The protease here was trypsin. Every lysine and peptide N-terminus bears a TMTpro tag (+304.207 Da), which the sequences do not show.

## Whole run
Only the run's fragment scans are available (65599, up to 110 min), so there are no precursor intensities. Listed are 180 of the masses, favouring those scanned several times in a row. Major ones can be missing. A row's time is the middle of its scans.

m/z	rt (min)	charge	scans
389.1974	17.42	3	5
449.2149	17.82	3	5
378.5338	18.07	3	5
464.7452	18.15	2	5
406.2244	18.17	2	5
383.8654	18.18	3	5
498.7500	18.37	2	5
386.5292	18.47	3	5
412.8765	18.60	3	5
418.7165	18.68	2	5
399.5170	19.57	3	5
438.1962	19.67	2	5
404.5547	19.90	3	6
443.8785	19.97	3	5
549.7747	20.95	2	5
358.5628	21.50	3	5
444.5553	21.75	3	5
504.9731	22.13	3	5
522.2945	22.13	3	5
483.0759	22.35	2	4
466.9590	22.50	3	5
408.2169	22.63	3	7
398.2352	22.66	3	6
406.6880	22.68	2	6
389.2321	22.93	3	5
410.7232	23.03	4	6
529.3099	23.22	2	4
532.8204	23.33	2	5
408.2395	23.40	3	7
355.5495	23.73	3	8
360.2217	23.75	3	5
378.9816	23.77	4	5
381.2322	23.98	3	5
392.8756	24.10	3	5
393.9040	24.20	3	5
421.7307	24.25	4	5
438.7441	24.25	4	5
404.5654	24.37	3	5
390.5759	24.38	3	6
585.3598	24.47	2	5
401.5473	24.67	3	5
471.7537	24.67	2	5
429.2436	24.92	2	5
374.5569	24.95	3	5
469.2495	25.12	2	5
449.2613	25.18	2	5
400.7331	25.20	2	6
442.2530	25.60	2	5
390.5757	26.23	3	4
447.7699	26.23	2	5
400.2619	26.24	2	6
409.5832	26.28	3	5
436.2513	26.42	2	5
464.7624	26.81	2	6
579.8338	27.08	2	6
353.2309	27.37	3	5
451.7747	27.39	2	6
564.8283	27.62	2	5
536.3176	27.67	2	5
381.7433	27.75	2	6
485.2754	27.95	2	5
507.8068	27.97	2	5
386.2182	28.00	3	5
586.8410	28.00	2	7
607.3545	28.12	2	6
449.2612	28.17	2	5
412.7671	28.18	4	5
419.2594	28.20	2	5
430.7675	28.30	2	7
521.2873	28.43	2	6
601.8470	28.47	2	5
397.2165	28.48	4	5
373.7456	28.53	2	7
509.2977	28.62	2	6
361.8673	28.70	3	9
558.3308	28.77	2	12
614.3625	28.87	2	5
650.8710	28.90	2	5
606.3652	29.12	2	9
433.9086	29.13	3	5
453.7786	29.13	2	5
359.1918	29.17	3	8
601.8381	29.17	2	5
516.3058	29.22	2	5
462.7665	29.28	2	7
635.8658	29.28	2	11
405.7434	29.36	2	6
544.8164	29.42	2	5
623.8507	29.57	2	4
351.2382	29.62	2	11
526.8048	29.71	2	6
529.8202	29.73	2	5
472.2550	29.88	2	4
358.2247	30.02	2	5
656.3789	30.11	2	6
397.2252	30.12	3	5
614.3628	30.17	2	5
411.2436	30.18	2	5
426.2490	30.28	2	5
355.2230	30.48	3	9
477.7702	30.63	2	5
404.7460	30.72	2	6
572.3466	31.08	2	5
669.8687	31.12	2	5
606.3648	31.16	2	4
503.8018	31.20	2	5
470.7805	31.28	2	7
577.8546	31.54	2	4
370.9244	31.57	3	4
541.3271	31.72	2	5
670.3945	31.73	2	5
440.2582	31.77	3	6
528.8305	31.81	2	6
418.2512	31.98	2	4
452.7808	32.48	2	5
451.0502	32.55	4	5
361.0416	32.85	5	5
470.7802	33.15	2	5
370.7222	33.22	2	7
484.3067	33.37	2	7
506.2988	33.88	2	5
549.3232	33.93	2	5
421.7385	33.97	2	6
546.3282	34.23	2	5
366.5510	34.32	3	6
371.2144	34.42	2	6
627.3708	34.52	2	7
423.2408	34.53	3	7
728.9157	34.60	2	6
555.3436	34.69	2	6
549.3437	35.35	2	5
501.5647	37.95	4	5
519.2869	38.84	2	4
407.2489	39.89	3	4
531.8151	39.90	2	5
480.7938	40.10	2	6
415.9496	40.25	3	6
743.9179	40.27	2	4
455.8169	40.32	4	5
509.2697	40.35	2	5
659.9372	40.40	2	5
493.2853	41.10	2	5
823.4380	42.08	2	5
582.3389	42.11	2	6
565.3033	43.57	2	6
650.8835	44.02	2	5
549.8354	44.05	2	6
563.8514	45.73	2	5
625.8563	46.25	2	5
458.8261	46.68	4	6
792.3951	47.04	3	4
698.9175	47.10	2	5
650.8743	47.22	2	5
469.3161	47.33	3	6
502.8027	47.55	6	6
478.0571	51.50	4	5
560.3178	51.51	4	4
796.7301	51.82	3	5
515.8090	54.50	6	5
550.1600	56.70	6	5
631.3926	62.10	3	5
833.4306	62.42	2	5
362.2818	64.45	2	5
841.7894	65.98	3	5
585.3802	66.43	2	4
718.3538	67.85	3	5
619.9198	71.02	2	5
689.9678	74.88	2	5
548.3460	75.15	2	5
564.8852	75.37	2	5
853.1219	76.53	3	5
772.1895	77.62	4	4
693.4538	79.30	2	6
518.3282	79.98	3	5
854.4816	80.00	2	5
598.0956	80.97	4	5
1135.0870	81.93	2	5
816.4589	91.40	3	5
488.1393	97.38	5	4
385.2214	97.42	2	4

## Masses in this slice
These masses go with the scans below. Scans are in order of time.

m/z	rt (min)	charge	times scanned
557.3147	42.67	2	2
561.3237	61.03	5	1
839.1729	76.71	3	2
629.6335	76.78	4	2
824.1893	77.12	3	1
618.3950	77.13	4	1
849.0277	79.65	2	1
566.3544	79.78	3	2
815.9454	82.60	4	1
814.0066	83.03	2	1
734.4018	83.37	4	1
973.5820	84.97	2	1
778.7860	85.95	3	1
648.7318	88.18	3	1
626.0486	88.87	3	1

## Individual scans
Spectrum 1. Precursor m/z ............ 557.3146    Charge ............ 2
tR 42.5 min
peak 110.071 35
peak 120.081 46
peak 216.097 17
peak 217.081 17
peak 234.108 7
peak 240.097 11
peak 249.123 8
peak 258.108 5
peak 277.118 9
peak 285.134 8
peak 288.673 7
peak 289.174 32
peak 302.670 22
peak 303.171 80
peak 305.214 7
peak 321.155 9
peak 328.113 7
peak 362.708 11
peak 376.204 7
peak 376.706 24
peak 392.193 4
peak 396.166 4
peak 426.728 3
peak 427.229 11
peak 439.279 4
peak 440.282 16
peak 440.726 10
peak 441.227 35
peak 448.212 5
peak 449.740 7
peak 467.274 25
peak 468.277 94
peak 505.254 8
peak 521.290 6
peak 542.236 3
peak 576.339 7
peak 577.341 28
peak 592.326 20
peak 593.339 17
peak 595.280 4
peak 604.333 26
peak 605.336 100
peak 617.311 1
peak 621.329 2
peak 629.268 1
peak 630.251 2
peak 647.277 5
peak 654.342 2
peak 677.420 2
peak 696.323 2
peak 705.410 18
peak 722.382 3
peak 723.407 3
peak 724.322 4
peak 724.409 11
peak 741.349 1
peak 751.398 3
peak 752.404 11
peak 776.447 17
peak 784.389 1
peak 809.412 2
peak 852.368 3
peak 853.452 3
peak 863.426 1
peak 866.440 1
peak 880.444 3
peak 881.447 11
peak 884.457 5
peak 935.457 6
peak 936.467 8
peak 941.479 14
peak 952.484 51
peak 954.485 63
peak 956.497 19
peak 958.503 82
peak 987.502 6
Fragment ions: 593.339 -> y5 | 722.382 -> y6 | 521.290 -> b2 | 592.326 -> b3 | 705.410 -> b4 | 776.447 -> b5 | 321.155 -> y2-NH3 | 392.193 -> y3-NH3 | 677.420 -> a4 | 305.214 -> tag ion
Assignment: SEALAYR
ID confidence: highly likely

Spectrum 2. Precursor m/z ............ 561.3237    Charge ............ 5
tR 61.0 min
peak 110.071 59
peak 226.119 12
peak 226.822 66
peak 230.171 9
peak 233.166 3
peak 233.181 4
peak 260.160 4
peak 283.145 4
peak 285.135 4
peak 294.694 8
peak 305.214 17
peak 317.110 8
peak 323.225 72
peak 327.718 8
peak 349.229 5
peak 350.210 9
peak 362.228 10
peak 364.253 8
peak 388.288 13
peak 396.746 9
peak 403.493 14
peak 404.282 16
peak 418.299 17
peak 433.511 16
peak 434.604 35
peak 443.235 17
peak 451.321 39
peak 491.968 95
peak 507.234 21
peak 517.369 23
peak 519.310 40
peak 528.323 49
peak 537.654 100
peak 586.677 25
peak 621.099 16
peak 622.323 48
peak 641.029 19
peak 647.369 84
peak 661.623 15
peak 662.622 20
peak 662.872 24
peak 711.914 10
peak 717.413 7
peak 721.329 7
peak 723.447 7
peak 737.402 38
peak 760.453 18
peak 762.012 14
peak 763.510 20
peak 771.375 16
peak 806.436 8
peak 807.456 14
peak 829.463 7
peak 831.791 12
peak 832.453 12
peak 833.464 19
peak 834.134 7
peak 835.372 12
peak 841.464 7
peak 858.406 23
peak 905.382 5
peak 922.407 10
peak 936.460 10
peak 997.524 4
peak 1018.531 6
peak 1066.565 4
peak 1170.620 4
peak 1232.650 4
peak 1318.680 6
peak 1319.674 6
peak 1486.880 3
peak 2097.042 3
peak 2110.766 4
Fragment ions: -
Assignment: unknown
Several fragments fit a peptide of similar m/z: VDQLSNDVNAM[+15.9949]R, 3+, precursor 561.29. Ions: 507.234 -> y4 | 519.310 -> b2 | 647.369 -> b3 | 721.329 -> y6 | 760.453 -> b4 | 835.372 -> y7 | 922.407 -> y8

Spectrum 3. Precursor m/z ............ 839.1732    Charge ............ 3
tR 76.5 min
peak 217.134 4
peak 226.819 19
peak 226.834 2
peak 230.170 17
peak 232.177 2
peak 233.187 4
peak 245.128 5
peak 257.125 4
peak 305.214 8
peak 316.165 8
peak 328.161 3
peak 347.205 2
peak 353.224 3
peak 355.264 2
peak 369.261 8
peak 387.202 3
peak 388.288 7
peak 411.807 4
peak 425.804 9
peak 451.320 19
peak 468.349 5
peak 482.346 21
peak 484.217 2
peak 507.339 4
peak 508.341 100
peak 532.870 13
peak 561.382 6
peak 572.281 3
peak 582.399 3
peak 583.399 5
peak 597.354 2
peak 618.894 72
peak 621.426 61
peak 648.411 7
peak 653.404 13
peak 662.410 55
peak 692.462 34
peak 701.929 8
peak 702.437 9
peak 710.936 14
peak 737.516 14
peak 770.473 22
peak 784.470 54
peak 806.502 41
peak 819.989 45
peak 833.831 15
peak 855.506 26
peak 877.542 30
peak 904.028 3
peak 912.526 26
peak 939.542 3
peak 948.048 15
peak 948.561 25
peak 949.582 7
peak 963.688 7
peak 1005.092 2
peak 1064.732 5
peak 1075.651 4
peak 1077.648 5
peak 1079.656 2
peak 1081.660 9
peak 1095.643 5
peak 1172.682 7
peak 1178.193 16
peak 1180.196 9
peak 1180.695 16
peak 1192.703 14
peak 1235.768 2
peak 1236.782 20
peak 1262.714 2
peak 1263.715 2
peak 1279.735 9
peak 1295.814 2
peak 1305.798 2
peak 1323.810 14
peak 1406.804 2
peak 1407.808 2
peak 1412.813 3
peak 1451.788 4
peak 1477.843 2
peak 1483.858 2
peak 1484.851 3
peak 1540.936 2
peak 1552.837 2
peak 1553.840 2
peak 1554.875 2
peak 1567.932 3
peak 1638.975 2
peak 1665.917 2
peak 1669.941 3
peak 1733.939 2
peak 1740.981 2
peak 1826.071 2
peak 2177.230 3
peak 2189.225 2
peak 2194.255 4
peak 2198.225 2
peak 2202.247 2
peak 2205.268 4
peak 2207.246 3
Fragment ions: 451.320 -> y1 | 508.341 -> y2 | 621.426 -> y3 | 692.462 -> y4 | 806.502 -> y5 | 877.542 -> y6 | 1095.643 -> y8 | 1192.703 -> y9 | 1279.735 -> y10 | 1451.788 -> y12 | 1552.837 -> y13 | 1665.917 -> y14 | 737.516 -> b1 | 369.261 -> b1^2 | 425.804 -> b2^2 | 963.688 -> b3 | 482.346 -> b3^2 | 1064.732 -> b4 | 532.870 -> b4^2 | 561.382 -> b5^2 | 1236.782 -> b6 | 618.894 -> b6^2 | 1323.810 -> b7 | 662.410 -> b7^2 | 710.936 -> b8^2 | 1567.932 -> b9 | 784.470 -> b9^2 | 1638.975 -> b10 | 819.989 -> b10^2 | 855.506 -> b11^2 | 912.526 -> b12^2 | 948.048 -> b13^2 | 1262.714 -> y10-NH3 | 1305.798 -> b7-H2O | 653.404 -> b7-H2O^2 | 701.929 -> b8-H2O^2 | 939.542 -> b13-NH3^2 | 1295.814 -> a7 | 217.134 -> PF-CO internal | 245.128 -> PF internal | 257.125 -> AAN internal | 316.165 -> PFA internal | 328.161 -> AANA internal | 387.202 -> PFAA internal | 572.281 -> PFAANA internal | 305.214 -> tag ion | 702.437 -> b8-H2O^2 M+1 | 1263.715 -> y10-NH3 M+1 | 1553.840 -> y13 M+1
Assignment: KLLTGDSPFAANALGK
ID confidence: almost certain

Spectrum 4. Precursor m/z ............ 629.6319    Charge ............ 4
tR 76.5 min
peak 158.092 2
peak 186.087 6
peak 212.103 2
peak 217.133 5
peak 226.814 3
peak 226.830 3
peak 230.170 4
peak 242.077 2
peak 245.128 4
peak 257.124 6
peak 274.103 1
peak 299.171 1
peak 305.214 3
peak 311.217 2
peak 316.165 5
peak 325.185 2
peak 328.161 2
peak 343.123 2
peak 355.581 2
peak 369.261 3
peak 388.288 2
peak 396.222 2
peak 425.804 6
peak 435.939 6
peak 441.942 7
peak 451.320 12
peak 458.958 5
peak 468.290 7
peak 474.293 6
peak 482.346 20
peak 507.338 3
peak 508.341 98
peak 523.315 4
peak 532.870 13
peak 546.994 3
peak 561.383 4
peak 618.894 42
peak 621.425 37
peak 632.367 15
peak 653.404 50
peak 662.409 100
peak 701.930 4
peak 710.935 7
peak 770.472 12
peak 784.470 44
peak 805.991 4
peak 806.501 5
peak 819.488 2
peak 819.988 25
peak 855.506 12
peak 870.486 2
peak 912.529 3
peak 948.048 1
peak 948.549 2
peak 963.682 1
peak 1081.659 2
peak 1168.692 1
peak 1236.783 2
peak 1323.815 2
The same neutral mass as scan 3, at another charge and at about the same time. Recurring here: that scan's b10^2, b11^2, b12^2, b13^2, y1, y2, y3 and y5.
Fragment ions: 451.320 -> y1 | 508.341 -> y2 | 621.425 -> y3 | 311.217 -> y3^2 | 806.501 -> y5 | 369.261 -> b1^2 | 425.804 -> b2^2 | 963.682 -> b3 | 482.346 -> b3^2 | 532.870 -> b4^2 | 561.383 -> b5^2 | 1236.783 -> b6 | 618.894 -> b6^2 | 1323.815 -> b7 | 662.409 -> b7^2 | 710.935 -> b8^2 | 784.470 -> b9^2 | 819.988 -> b10^2 | 855.506 -> b11^2 | 912.529 -> b12^2 | 948.048 -> b13^2 | 653.404 -> b7-H2O^2 | 701.930 -> b8-H2O^2 | 158.092 -> AN-CO internal | 186.087 -> AN internal | 217.133 -> PF-CO internal | 245.128 -> PF internal | 257.124 -> AAN internal | 274.103 -> TGD internal | 299.171 -> NAL internal | 316.165 -> PFA internal | 328.161 -> AANA internal | 305.214 -> tag ion | 948.549 -> b13^2 M+1
Assignment: KLLTGDSPFAANALGK
ID confidence: almost certain

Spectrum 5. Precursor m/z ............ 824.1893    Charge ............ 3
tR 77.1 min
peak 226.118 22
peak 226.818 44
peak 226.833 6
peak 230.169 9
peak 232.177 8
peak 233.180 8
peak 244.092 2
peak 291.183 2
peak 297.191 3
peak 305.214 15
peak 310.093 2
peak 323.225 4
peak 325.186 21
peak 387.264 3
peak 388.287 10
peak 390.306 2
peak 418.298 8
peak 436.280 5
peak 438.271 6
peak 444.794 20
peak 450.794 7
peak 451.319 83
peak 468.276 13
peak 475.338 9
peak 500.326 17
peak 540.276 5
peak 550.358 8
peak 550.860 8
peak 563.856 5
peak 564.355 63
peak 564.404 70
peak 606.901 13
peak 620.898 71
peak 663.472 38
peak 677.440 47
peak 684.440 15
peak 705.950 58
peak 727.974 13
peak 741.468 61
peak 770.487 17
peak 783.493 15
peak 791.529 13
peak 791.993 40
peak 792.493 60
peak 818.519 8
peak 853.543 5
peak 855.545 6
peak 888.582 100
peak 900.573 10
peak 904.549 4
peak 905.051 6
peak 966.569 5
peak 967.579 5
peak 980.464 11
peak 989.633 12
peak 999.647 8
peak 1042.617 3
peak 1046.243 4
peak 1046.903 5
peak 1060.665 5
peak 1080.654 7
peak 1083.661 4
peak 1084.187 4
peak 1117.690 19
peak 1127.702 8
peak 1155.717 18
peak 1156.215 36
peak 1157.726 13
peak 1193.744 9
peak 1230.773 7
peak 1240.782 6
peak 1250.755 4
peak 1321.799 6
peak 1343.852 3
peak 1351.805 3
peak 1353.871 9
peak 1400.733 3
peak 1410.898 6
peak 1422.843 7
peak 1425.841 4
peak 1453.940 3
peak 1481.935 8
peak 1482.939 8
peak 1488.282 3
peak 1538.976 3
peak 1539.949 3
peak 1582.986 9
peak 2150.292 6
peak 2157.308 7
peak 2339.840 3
Fragment ions: 451.319 -> y1 | 564.404 -> y2 | 663.472 -> y3 | 791.529 -> y4 | 888.582 -> y5 | 444.794 -> y5^2 | 989.633 -> y6 | 1060.665 -> y7 | 1117.690 -> y8 | 1230.773 -> y9 | 1343.852 -> y10 | 468.276 -> b1 | 900.573 -> b2 | 450.794 -> b2^2 | 999.647 -> b3 | 500.326 -> b3^2 | 1127.702 -> b4 | 564.355 -> b4^2 | 1240.782 -> b5 | 620.898 -> b5^2 | 1353.871 -> b6 | 677.440 -> b6^2 | 1410.898 -> b7 | 705.950 -> b7^2 | 1481.935 -> b8 | 741.468 -> b8^2 | 1582.986 -> b9 | 791.993 -> b9^2 | 904.549 -> b11^2 | 436.280 -> y5-NH3^2 | 1453.940 -> a8 | 818.519 -> parent-NH3^3 | 226.118 -> PQ internal | 325.186 -> PQV internal | 438.271 -> PQVI internal | 305.214 -> tag ion | 792.493 -> b9^2 M+1 | 905.051 -> b11^2 M+1 | 1482.939 -> b8 M+1
Assignment: YKVQLLGATPQVIK
ID confidence: almost certain

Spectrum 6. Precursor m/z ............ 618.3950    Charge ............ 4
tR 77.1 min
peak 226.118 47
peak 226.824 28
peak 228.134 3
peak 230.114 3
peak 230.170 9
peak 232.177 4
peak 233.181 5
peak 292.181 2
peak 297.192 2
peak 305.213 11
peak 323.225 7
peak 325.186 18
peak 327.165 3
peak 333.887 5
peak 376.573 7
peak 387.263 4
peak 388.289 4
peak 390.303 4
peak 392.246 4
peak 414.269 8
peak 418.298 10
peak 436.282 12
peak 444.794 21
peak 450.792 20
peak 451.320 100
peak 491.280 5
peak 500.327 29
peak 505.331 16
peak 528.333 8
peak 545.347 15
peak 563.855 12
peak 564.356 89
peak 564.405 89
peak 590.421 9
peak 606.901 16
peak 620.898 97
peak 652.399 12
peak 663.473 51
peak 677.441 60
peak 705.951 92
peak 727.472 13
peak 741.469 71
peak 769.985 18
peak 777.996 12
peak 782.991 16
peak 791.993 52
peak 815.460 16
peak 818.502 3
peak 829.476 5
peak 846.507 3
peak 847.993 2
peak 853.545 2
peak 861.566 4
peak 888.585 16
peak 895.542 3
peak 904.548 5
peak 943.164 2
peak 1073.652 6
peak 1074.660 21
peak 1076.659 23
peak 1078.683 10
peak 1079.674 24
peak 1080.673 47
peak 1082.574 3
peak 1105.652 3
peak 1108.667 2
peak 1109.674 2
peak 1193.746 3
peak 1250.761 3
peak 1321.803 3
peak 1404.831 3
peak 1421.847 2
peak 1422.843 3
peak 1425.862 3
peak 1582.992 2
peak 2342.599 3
The same neutral mass as scan 5, at another charge and at about the same time. Recurring here: scan 5's b9, b9^2, b11^2, y1, y2, y3, y5 and y5^2.
Fragment ions: 451.320 -> y1 | 564.405 -> y2 | 663.473 -> y3 | 888.585 -> y5 | 444.794 -> y5^2 | 450.792 -> b2^2 | 500.327 -> b3^2 | 564.356 -> b4^2 | 620.898 -> b5^2 | 677.441 -> b6^2 | 705.951 -> b7^2 | 741.469 -> b8^2 | 1582.992 -> b9 | 791.993 -> b9^2 | 904.548 -> b11^2 | 436.282 -> y5-NH3^2 | 782.991 -> b9-H2O^2 | 895.542 -> b11-H2O^2 | 226.118 -> PQ internal | 228.134 -> VQ internal | 230.114 -> GAT internal | 325.186 -> PQV internal | 327.165 -> TPQ internal | 305.213 -> tag ion
Assignment: YKVQLLGATPQVIK
ID confidence: almost certain

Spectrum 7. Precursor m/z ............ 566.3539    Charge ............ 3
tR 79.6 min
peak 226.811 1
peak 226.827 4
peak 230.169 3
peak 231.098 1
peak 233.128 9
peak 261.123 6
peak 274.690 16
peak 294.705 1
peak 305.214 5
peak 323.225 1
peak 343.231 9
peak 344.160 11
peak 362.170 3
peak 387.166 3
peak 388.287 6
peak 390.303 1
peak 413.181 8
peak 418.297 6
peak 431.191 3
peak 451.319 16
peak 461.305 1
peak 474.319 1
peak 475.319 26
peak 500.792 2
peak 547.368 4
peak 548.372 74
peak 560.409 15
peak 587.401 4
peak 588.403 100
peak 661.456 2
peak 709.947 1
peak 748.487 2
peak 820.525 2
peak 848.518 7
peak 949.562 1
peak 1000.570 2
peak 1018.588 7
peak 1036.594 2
Fragment ions: 451.319 -> y1 | 548.372 -> y2 | 274.690 -> y2^2 | 661.456 -> y3 | 748.487 -> y4 | 418.297 -> b1 | 475.319 -> b2 | 588.403 -> b3 | 848.518 -> b5 | 949.562 -> b6 | 1036.594 -> b7 | 1018.588 -> b7-H2O | 390.303 -> a1 | 560.409 -> a3 | 820.525 -> a5 | 233.128 -> PY-CO internal | 261.123 -> PY internal | 344.160 -> PYT-H2O internal | 362.170 -> PYT internal | 305.214 -> tag ion
Assignment: LGIPYTSLPK
ID confidence: almost certain

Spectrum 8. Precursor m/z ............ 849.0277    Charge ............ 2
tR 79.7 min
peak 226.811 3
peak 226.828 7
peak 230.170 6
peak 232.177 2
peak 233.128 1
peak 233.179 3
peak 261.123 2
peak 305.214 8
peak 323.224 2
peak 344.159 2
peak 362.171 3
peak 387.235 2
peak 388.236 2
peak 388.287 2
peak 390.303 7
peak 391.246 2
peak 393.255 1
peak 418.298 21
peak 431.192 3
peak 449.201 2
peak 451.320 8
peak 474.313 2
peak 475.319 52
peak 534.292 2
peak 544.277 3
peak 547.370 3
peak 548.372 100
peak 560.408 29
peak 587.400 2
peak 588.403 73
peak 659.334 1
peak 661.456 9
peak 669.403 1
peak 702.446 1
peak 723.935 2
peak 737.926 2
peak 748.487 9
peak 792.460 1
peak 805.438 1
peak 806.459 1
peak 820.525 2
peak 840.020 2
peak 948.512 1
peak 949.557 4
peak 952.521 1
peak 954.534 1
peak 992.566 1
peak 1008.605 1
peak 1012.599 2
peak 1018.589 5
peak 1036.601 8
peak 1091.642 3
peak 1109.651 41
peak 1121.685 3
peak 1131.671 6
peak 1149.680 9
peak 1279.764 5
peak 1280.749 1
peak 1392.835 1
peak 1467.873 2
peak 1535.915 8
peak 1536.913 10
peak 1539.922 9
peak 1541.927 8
Same neutral mass as scan 7, at another charge and at about the same time. The peaks in common include scan 7's b2, b3, b6, b7, y1, y2, y3 and y4.
Fragment ions: 451.320 -> y1 | 548.372 -> y2 | 661.456 -> y3 | 748.487 -> y4 | 1012.599 -> y6 | 1109.651 -> y7 | 1279.764 -> y9 | 418.298 -> b1 | 475.319 -> b2 | 588.403 -> b3 | 949.557 -> b6 | 1036.601 -> b7 | 1149.680 -> b8 | 1091.642 -> y7-H2O | 1018.589 -> b7-H2O | 1131.671 -> b8-H2O | 390.303 -> a1 | 560.408 -> a3 | 1008.605 -> a7 | 1121.685 -> a8 | 840.020 -> parent-H2O^2 | 233.128 -> PY-CO internal | 261.123 -> PY internal | 344.159 -> PYT-H2O internal | 362.171 -> PYT internal | 449.201 -> PYTS internal | 305.214 -> tag ion
Assignment: LGIPYTSLPK
ID confidence: almost certain

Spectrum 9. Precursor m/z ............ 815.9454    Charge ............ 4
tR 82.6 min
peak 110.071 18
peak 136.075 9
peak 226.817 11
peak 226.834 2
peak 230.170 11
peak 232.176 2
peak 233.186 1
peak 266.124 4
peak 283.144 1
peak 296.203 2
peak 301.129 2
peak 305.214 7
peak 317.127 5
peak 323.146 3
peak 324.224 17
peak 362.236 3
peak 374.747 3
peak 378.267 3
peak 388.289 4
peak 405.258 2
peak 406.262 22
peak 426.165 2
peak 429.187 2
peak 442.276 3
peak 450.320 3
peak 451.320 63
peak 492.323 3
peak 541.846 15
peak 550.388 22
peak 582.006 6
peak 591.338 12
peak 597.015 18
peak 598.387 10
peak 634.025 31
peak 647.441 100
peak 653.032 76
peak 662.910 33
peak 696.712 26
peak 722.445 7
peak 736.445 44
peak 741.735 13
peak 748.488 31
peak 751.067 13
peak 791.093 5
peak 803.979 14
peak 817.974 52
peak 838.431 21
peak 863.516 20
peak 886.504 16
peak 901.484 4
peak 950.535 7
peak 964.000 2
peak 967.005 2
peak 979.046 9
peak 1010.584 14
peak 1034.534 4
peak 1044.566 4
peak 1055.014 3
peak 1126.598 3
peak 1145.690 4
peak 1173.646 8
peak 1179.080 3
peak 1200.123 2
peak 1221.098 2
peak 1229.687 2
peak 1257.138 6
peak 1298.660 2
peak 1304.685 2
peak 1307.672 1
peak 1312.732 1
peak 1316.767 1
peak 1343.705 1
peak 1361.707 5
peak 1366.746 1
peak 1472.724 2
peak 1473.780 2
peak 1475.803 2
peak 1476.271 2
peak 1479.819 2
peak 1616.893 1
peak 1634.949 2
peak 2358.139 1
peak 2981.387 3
Fragment ions: 451.320 -> y1 | 550.388 -> y2 | 647.441 -> y3 | 324.224 -> y3^2 | 748.488 -> y4 | 374.747 -> y4^2 | 863.516 -> y5 | 1010.584 -> y6 | 1173.646 -> y7 | 1304.685 -> y8 | 1361.707 -> y9 | 406.262 -> b1 | 541.846 -> b4^2 | 598.387 -> b5^2 | 662.910 -> b6^2 | 736.445 -> b7^2 | 1634.949 -> b8 | 817.974 -> b8^2 | 886.504 -> b9^2 | 591.338 -> b9^3 | 950.535 -> b10^2 | 634.025 -> b10^3 | 979.046 -> b11^2 | 653.032 -> b11^3 | 1044.566 -> b12^2 | 696.712 -> b12^3 | 751.067 -> b13^3 | 1257.138 -> b15^2 | 838.431 -> b15^3 | 1307.672 -> b16^2 | 1343.705 -> y9-H2O | 1298.660 -> b16-H2O^2 | 378.267 -> a1 | 266.124 -> HQ internal | 301.129 -> YH internal | 317.127 -> QGM internal | 323.146 -> HQG internal | 426.165 -> YFD internal | 429.187 -> YHQ internal | 110.071 -> immonium H | 136.075 -> immonium Y | 305.214 -> tag ion
Assignment: TPFKLEFYHQGMYFDTPVK
ID confidence: almost certain

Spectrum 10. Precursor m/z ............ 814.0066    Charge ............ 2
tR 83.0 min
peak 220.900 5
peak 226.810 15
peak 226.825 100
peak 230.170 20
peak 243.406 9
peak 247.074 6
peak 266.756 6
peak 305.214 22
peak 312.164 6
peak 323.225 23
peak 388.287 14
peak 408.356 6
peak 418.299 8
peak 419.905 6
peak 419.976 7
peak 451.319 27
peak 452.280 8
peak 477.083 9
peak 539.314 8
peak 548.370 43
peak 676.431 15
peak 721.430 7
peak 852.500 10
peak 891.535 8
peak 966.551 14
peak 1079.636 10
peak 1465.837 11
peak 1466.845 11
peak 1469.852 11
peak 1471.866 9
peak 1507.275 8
Fragment ions: 451.319 -> y1 | 548.370 -> y2 | 452.280 -> b1 | 539.314 -> b2 | 966.551 -> b6 | 1079.636 -> b7 | 305.214 -> tag ion
Assignment: FSLTVNLPK
ID confidence: almost certain

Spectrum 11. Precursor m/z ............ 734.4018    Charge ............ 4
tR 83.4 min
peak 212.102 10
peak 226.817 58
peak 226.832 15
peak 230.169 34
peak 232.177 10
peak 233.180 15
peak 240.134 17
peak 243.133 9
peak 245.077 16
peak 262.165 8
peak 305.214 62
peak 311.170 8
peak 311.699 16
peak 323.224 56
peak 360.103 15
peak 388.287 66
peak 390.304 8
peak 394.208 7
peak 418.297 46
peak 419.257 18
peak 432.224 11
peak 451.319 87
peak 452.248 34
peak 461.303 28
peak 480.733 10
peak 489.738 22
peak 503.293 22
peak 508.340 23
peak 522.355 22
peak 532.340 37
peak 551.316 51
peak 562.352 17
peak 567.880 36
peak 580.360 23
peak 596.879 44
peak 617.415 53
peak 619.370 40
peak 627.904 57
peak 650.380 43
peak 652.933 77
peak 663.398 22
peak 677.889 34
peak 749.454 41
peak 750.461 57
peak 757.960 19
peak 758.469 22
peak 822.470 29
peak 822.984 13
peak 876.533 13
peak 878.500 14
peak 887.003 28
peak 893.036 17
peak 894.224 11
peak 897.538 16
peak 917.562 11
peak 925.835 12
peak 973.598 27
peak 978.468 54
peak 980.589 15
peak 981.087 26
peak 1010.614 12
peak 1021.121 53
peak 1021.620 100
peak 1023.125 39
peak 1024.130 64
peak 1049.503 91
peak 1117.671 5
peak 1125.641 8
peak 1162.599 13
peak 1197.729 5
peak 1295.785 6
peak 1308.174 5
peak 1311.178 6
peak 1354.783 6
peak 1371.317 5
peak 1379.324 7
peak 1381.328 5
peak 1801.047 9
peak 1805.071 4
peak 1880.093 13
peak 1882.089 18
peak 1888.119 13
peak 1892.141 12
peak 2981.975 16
Fragment ions: 451.319 -> y1 | 822.470 -> y4 | 757.960 -> y7^2 | 887.003 -> y9^2 | 419.257 -> b1 | 532.340 -> b2 | 619.370 -> b3 | 978.468 -> b6 | 1049.503 -> b7 | 1162.599 -> b8 | 562.352 -> y2-NH3 | 749.454 -> y7-NH3^2 | 360.103 -> DED internal | 305.214 -> tag ion | 758.469 -> y7^2 M+1
Assignment: NLSDEDAIEEFLKENQK
ID confidence: almost certain

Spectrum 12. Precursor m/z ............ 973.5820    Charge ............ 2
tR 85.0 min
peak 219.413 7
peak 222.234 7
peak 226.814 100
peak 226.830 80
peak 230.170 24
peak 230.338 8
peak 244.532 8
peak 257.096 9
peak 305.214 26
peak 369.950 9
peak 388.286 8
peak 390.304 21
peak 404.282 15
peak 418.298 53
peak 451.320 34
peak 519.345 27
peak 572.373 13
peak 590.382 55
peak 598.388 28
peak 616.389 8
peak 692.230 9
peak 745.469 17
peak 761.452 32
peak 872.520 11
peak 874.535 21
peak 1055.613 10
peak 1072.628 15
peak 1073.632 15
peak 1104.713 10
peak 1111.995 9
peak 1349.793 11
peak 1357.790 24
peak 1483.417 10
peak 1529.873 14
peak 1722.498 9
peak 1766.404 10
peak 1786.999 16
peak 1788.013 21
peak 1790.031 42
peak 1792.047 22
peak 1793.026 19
Fragment ions: 451.320 -> y1 | 598.388 -> y2 | 761.452 -> y3 | 874.535 -> y4 | 418.298 -> b1 | 519.345 -> b2 | 590.382 -> b3 | 872.520 -> b6 | 1072.628 -> b8 | 572.373 -> b3-H2O | 1055.613 -> b8-NH3 | 390.304 -> a1 | 305.214 -> tag ion | 1073.632 -> b8 M+1
Assignment: ITAPANSILYFK
ID confidence: almost certain

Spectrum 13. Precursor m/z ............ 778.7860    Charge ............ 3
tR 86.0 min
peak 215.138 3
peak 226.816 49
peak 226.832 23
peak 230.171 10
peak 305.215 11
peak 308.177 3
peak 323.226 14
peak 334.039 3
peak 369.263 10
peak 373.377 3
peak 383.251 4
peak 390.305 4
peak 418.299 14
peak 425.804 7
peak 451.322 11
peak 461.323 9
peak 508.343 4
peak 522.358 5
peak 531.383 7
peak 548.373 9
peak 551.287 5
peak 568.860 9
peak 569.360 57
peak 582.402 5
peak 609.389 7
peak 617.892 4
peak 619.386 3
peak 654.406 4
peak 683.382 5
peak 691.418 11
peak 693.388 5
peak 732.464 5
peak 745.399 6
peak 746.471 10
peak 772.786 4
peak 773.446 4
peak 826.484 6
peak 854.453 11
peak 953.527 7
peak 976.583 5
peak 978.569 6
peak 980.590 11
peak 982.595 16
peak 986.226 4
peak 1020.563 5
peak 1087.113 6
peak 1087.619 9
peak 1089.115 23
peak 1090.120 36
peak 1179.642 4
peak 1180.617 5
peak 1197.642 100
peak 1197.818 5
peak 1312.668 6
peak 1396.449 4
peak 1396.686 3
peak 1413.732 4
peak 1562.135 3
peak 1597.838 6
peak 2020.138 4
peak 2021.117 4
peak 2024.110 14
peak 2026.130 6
Fragment ions: 683.382 -> y5 | 854.453 -> y7 | 953.527 -> y8 | 1197.642 -> y10 | 1312.668 -> y11 | 1413.732 -> y12 | 1597.838 -> y14 | 369.263 -> b1^2 | 425.804 -> b2^2 | 461.323 -> b3^2 | 569.360 -> b5^2 | 617.892 -> b6^2 | 691.418 -> b7^2 | 826.484 -> b10^2 | 1179.642 -> y10-H2O | 1180.617 -> y10-NH3 | 1396.686 -> y12-NH3 | 772.786 -> parent-H2O^3 | 305.215 -> tag ion
Assignment: KIATDPFVGNLTFFR
ID confidence: almost certain

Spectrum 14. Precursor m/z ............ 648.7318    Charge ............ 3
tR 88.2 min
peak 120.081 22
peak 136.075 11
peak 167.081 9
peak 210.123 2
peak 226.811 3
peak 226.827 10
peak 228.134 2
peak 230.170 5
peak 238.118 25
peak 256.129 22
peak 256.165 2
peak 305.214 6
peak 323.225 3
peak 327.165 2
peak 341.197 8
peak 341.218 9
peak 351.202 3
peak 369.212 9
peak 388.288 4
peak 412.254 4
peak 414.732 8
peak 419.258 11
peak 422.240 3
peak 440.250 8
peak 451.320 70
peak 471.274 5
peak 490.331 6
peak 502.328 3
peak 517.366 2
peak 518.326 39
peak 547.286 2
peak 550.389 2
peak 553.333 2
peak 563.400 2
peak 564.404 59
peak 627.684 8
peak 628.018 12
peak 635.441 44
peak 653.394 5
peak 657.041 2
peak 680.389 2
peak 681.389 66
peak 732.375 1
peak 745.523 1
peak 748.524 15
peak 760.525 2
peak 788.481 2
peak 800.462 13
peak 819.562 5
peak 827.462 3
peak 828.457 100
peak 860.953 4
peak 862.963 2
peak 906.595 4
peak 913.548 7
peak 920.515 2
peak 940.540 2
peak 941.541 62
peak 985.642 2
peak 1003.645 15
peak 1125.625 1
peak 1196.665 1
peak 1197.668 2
Fragment ions: 451.320 -> y1 | 564.404 -> y2 | 635.441 -> y3 | 748.524 -> y4 | 819.562 -> y5 | 906.595 -> y6 | 1003.645 -> y7 | 502.328 -> y7^2 | 419.258 -> b1 | 518.326 -> b2 | 681.389 -> b3 | 828.457 -> b4 | 941.541 -> b5 | 1125.625 -> b7 | 1196.665 -> b8 | 985.642 -> y7-H2O | 490.331 -> a2 | 653.394 -> a3 | 800.462 -> a4 | 913.548 -> a5 | 238.118 -> PSA-H2O internal | 256.129 -> PSA internal | 256.165 -> ALA internal | 369.212 -> IPSA internal | 440.250 -> PSALA internal | 553.333 -> PSALAL internal | 120.081 -> immonium F | 136.075 -> immonium Y | 305.214 -> tag ion | 1197.668 -> b8 M+1
Assignment: NVYFIPSALALK
ID confidence: almost certain

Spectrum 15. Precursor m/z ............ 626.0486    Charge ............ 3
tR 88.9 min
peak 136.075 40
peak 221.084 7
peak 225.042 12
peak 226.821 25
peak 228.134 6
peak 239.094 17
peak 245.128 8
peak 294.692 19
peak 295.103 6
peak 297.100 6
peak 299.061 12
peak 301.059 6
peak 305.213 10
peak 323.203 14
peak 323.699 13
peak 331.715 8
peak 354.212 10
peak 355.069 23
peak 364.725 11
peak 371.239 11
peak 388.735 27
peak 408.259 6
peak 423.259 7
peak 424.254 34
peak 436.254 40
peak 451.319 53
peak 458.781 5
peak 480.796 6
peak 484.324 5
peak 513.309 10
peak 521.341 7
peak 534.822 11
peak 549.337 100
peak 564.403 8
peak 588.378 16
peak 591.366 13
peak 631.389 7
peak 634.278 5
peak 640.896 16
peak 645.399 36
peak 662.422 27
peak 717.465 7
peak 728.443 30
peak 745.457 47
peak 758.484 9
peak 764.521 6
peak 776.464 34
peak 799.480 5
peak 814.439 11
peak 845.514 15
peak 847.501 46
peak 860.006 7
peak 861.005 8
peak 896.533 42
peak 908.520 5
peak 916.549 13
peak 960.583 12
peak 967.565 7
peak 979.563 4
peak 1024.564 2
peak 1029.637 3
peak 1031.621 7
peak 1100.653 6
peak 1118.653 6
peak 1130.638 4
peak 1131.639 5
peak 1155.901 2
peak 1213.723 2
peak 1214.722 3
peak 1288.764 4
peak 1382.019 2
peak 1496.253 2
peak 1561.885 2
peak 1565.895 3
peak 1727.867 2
Fragment ions: 451.319 -> y1 | 588.378 -> y2 | 294.692 -> y2^2 | 645.399 -> y3 | 323.203 -> y3^2 | 758.484 -> y4 | 845.514 -> y5 | 423.259 -> y5^2 | 916.549 -> y6 | 458.781 -> y6^2 | 1029.637 -> y7 | 1214.722 -> y9 | 436.254 -> b1 | 549.337 -> b2 | 662.422 -> b3 | 776.464 -> b4 | 847.501 -> b5 | 960.583 -> b6 | 1031.621 -> b7 | 1118.653 -> b8 | 1288.764 -> b10 | 1213.723 -> b9-H2O | 408.259 -> a1 | 521.341 -> a2 | 228.134 -> LN internal | 305.213 -> tag ion
Assignment: MLLNALASLGHK
ID confidence: almost certain

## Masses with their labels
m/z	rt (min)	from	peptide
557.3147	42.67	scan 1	SEALAYR
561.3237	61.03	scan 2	not assigned
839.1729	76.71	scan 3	KLLTGDSPFAANALGK
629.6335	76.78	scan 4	KLLTGDSPFAANALGK
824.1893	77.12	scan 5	YKVQLLGATPQVIK
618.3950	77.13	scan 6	YKVQLLGATPQVIK
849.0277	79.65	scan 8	LGIPYTSLPK
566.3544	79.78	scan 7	LGIPYTSLPK
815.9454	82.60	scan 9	TPFKLEFYHQGMYFDTPVK
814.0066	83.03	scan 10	FSLTVNLPK
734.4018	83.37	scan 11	NLSDEDAIEEFLKENQK
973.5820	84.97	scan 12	ITAPANSILYFK
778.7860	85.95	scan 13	KIATDPFVGNLTFFR
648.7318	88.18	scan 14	NVYFIPSALALK
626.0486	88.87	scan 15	MLLNALASLGHK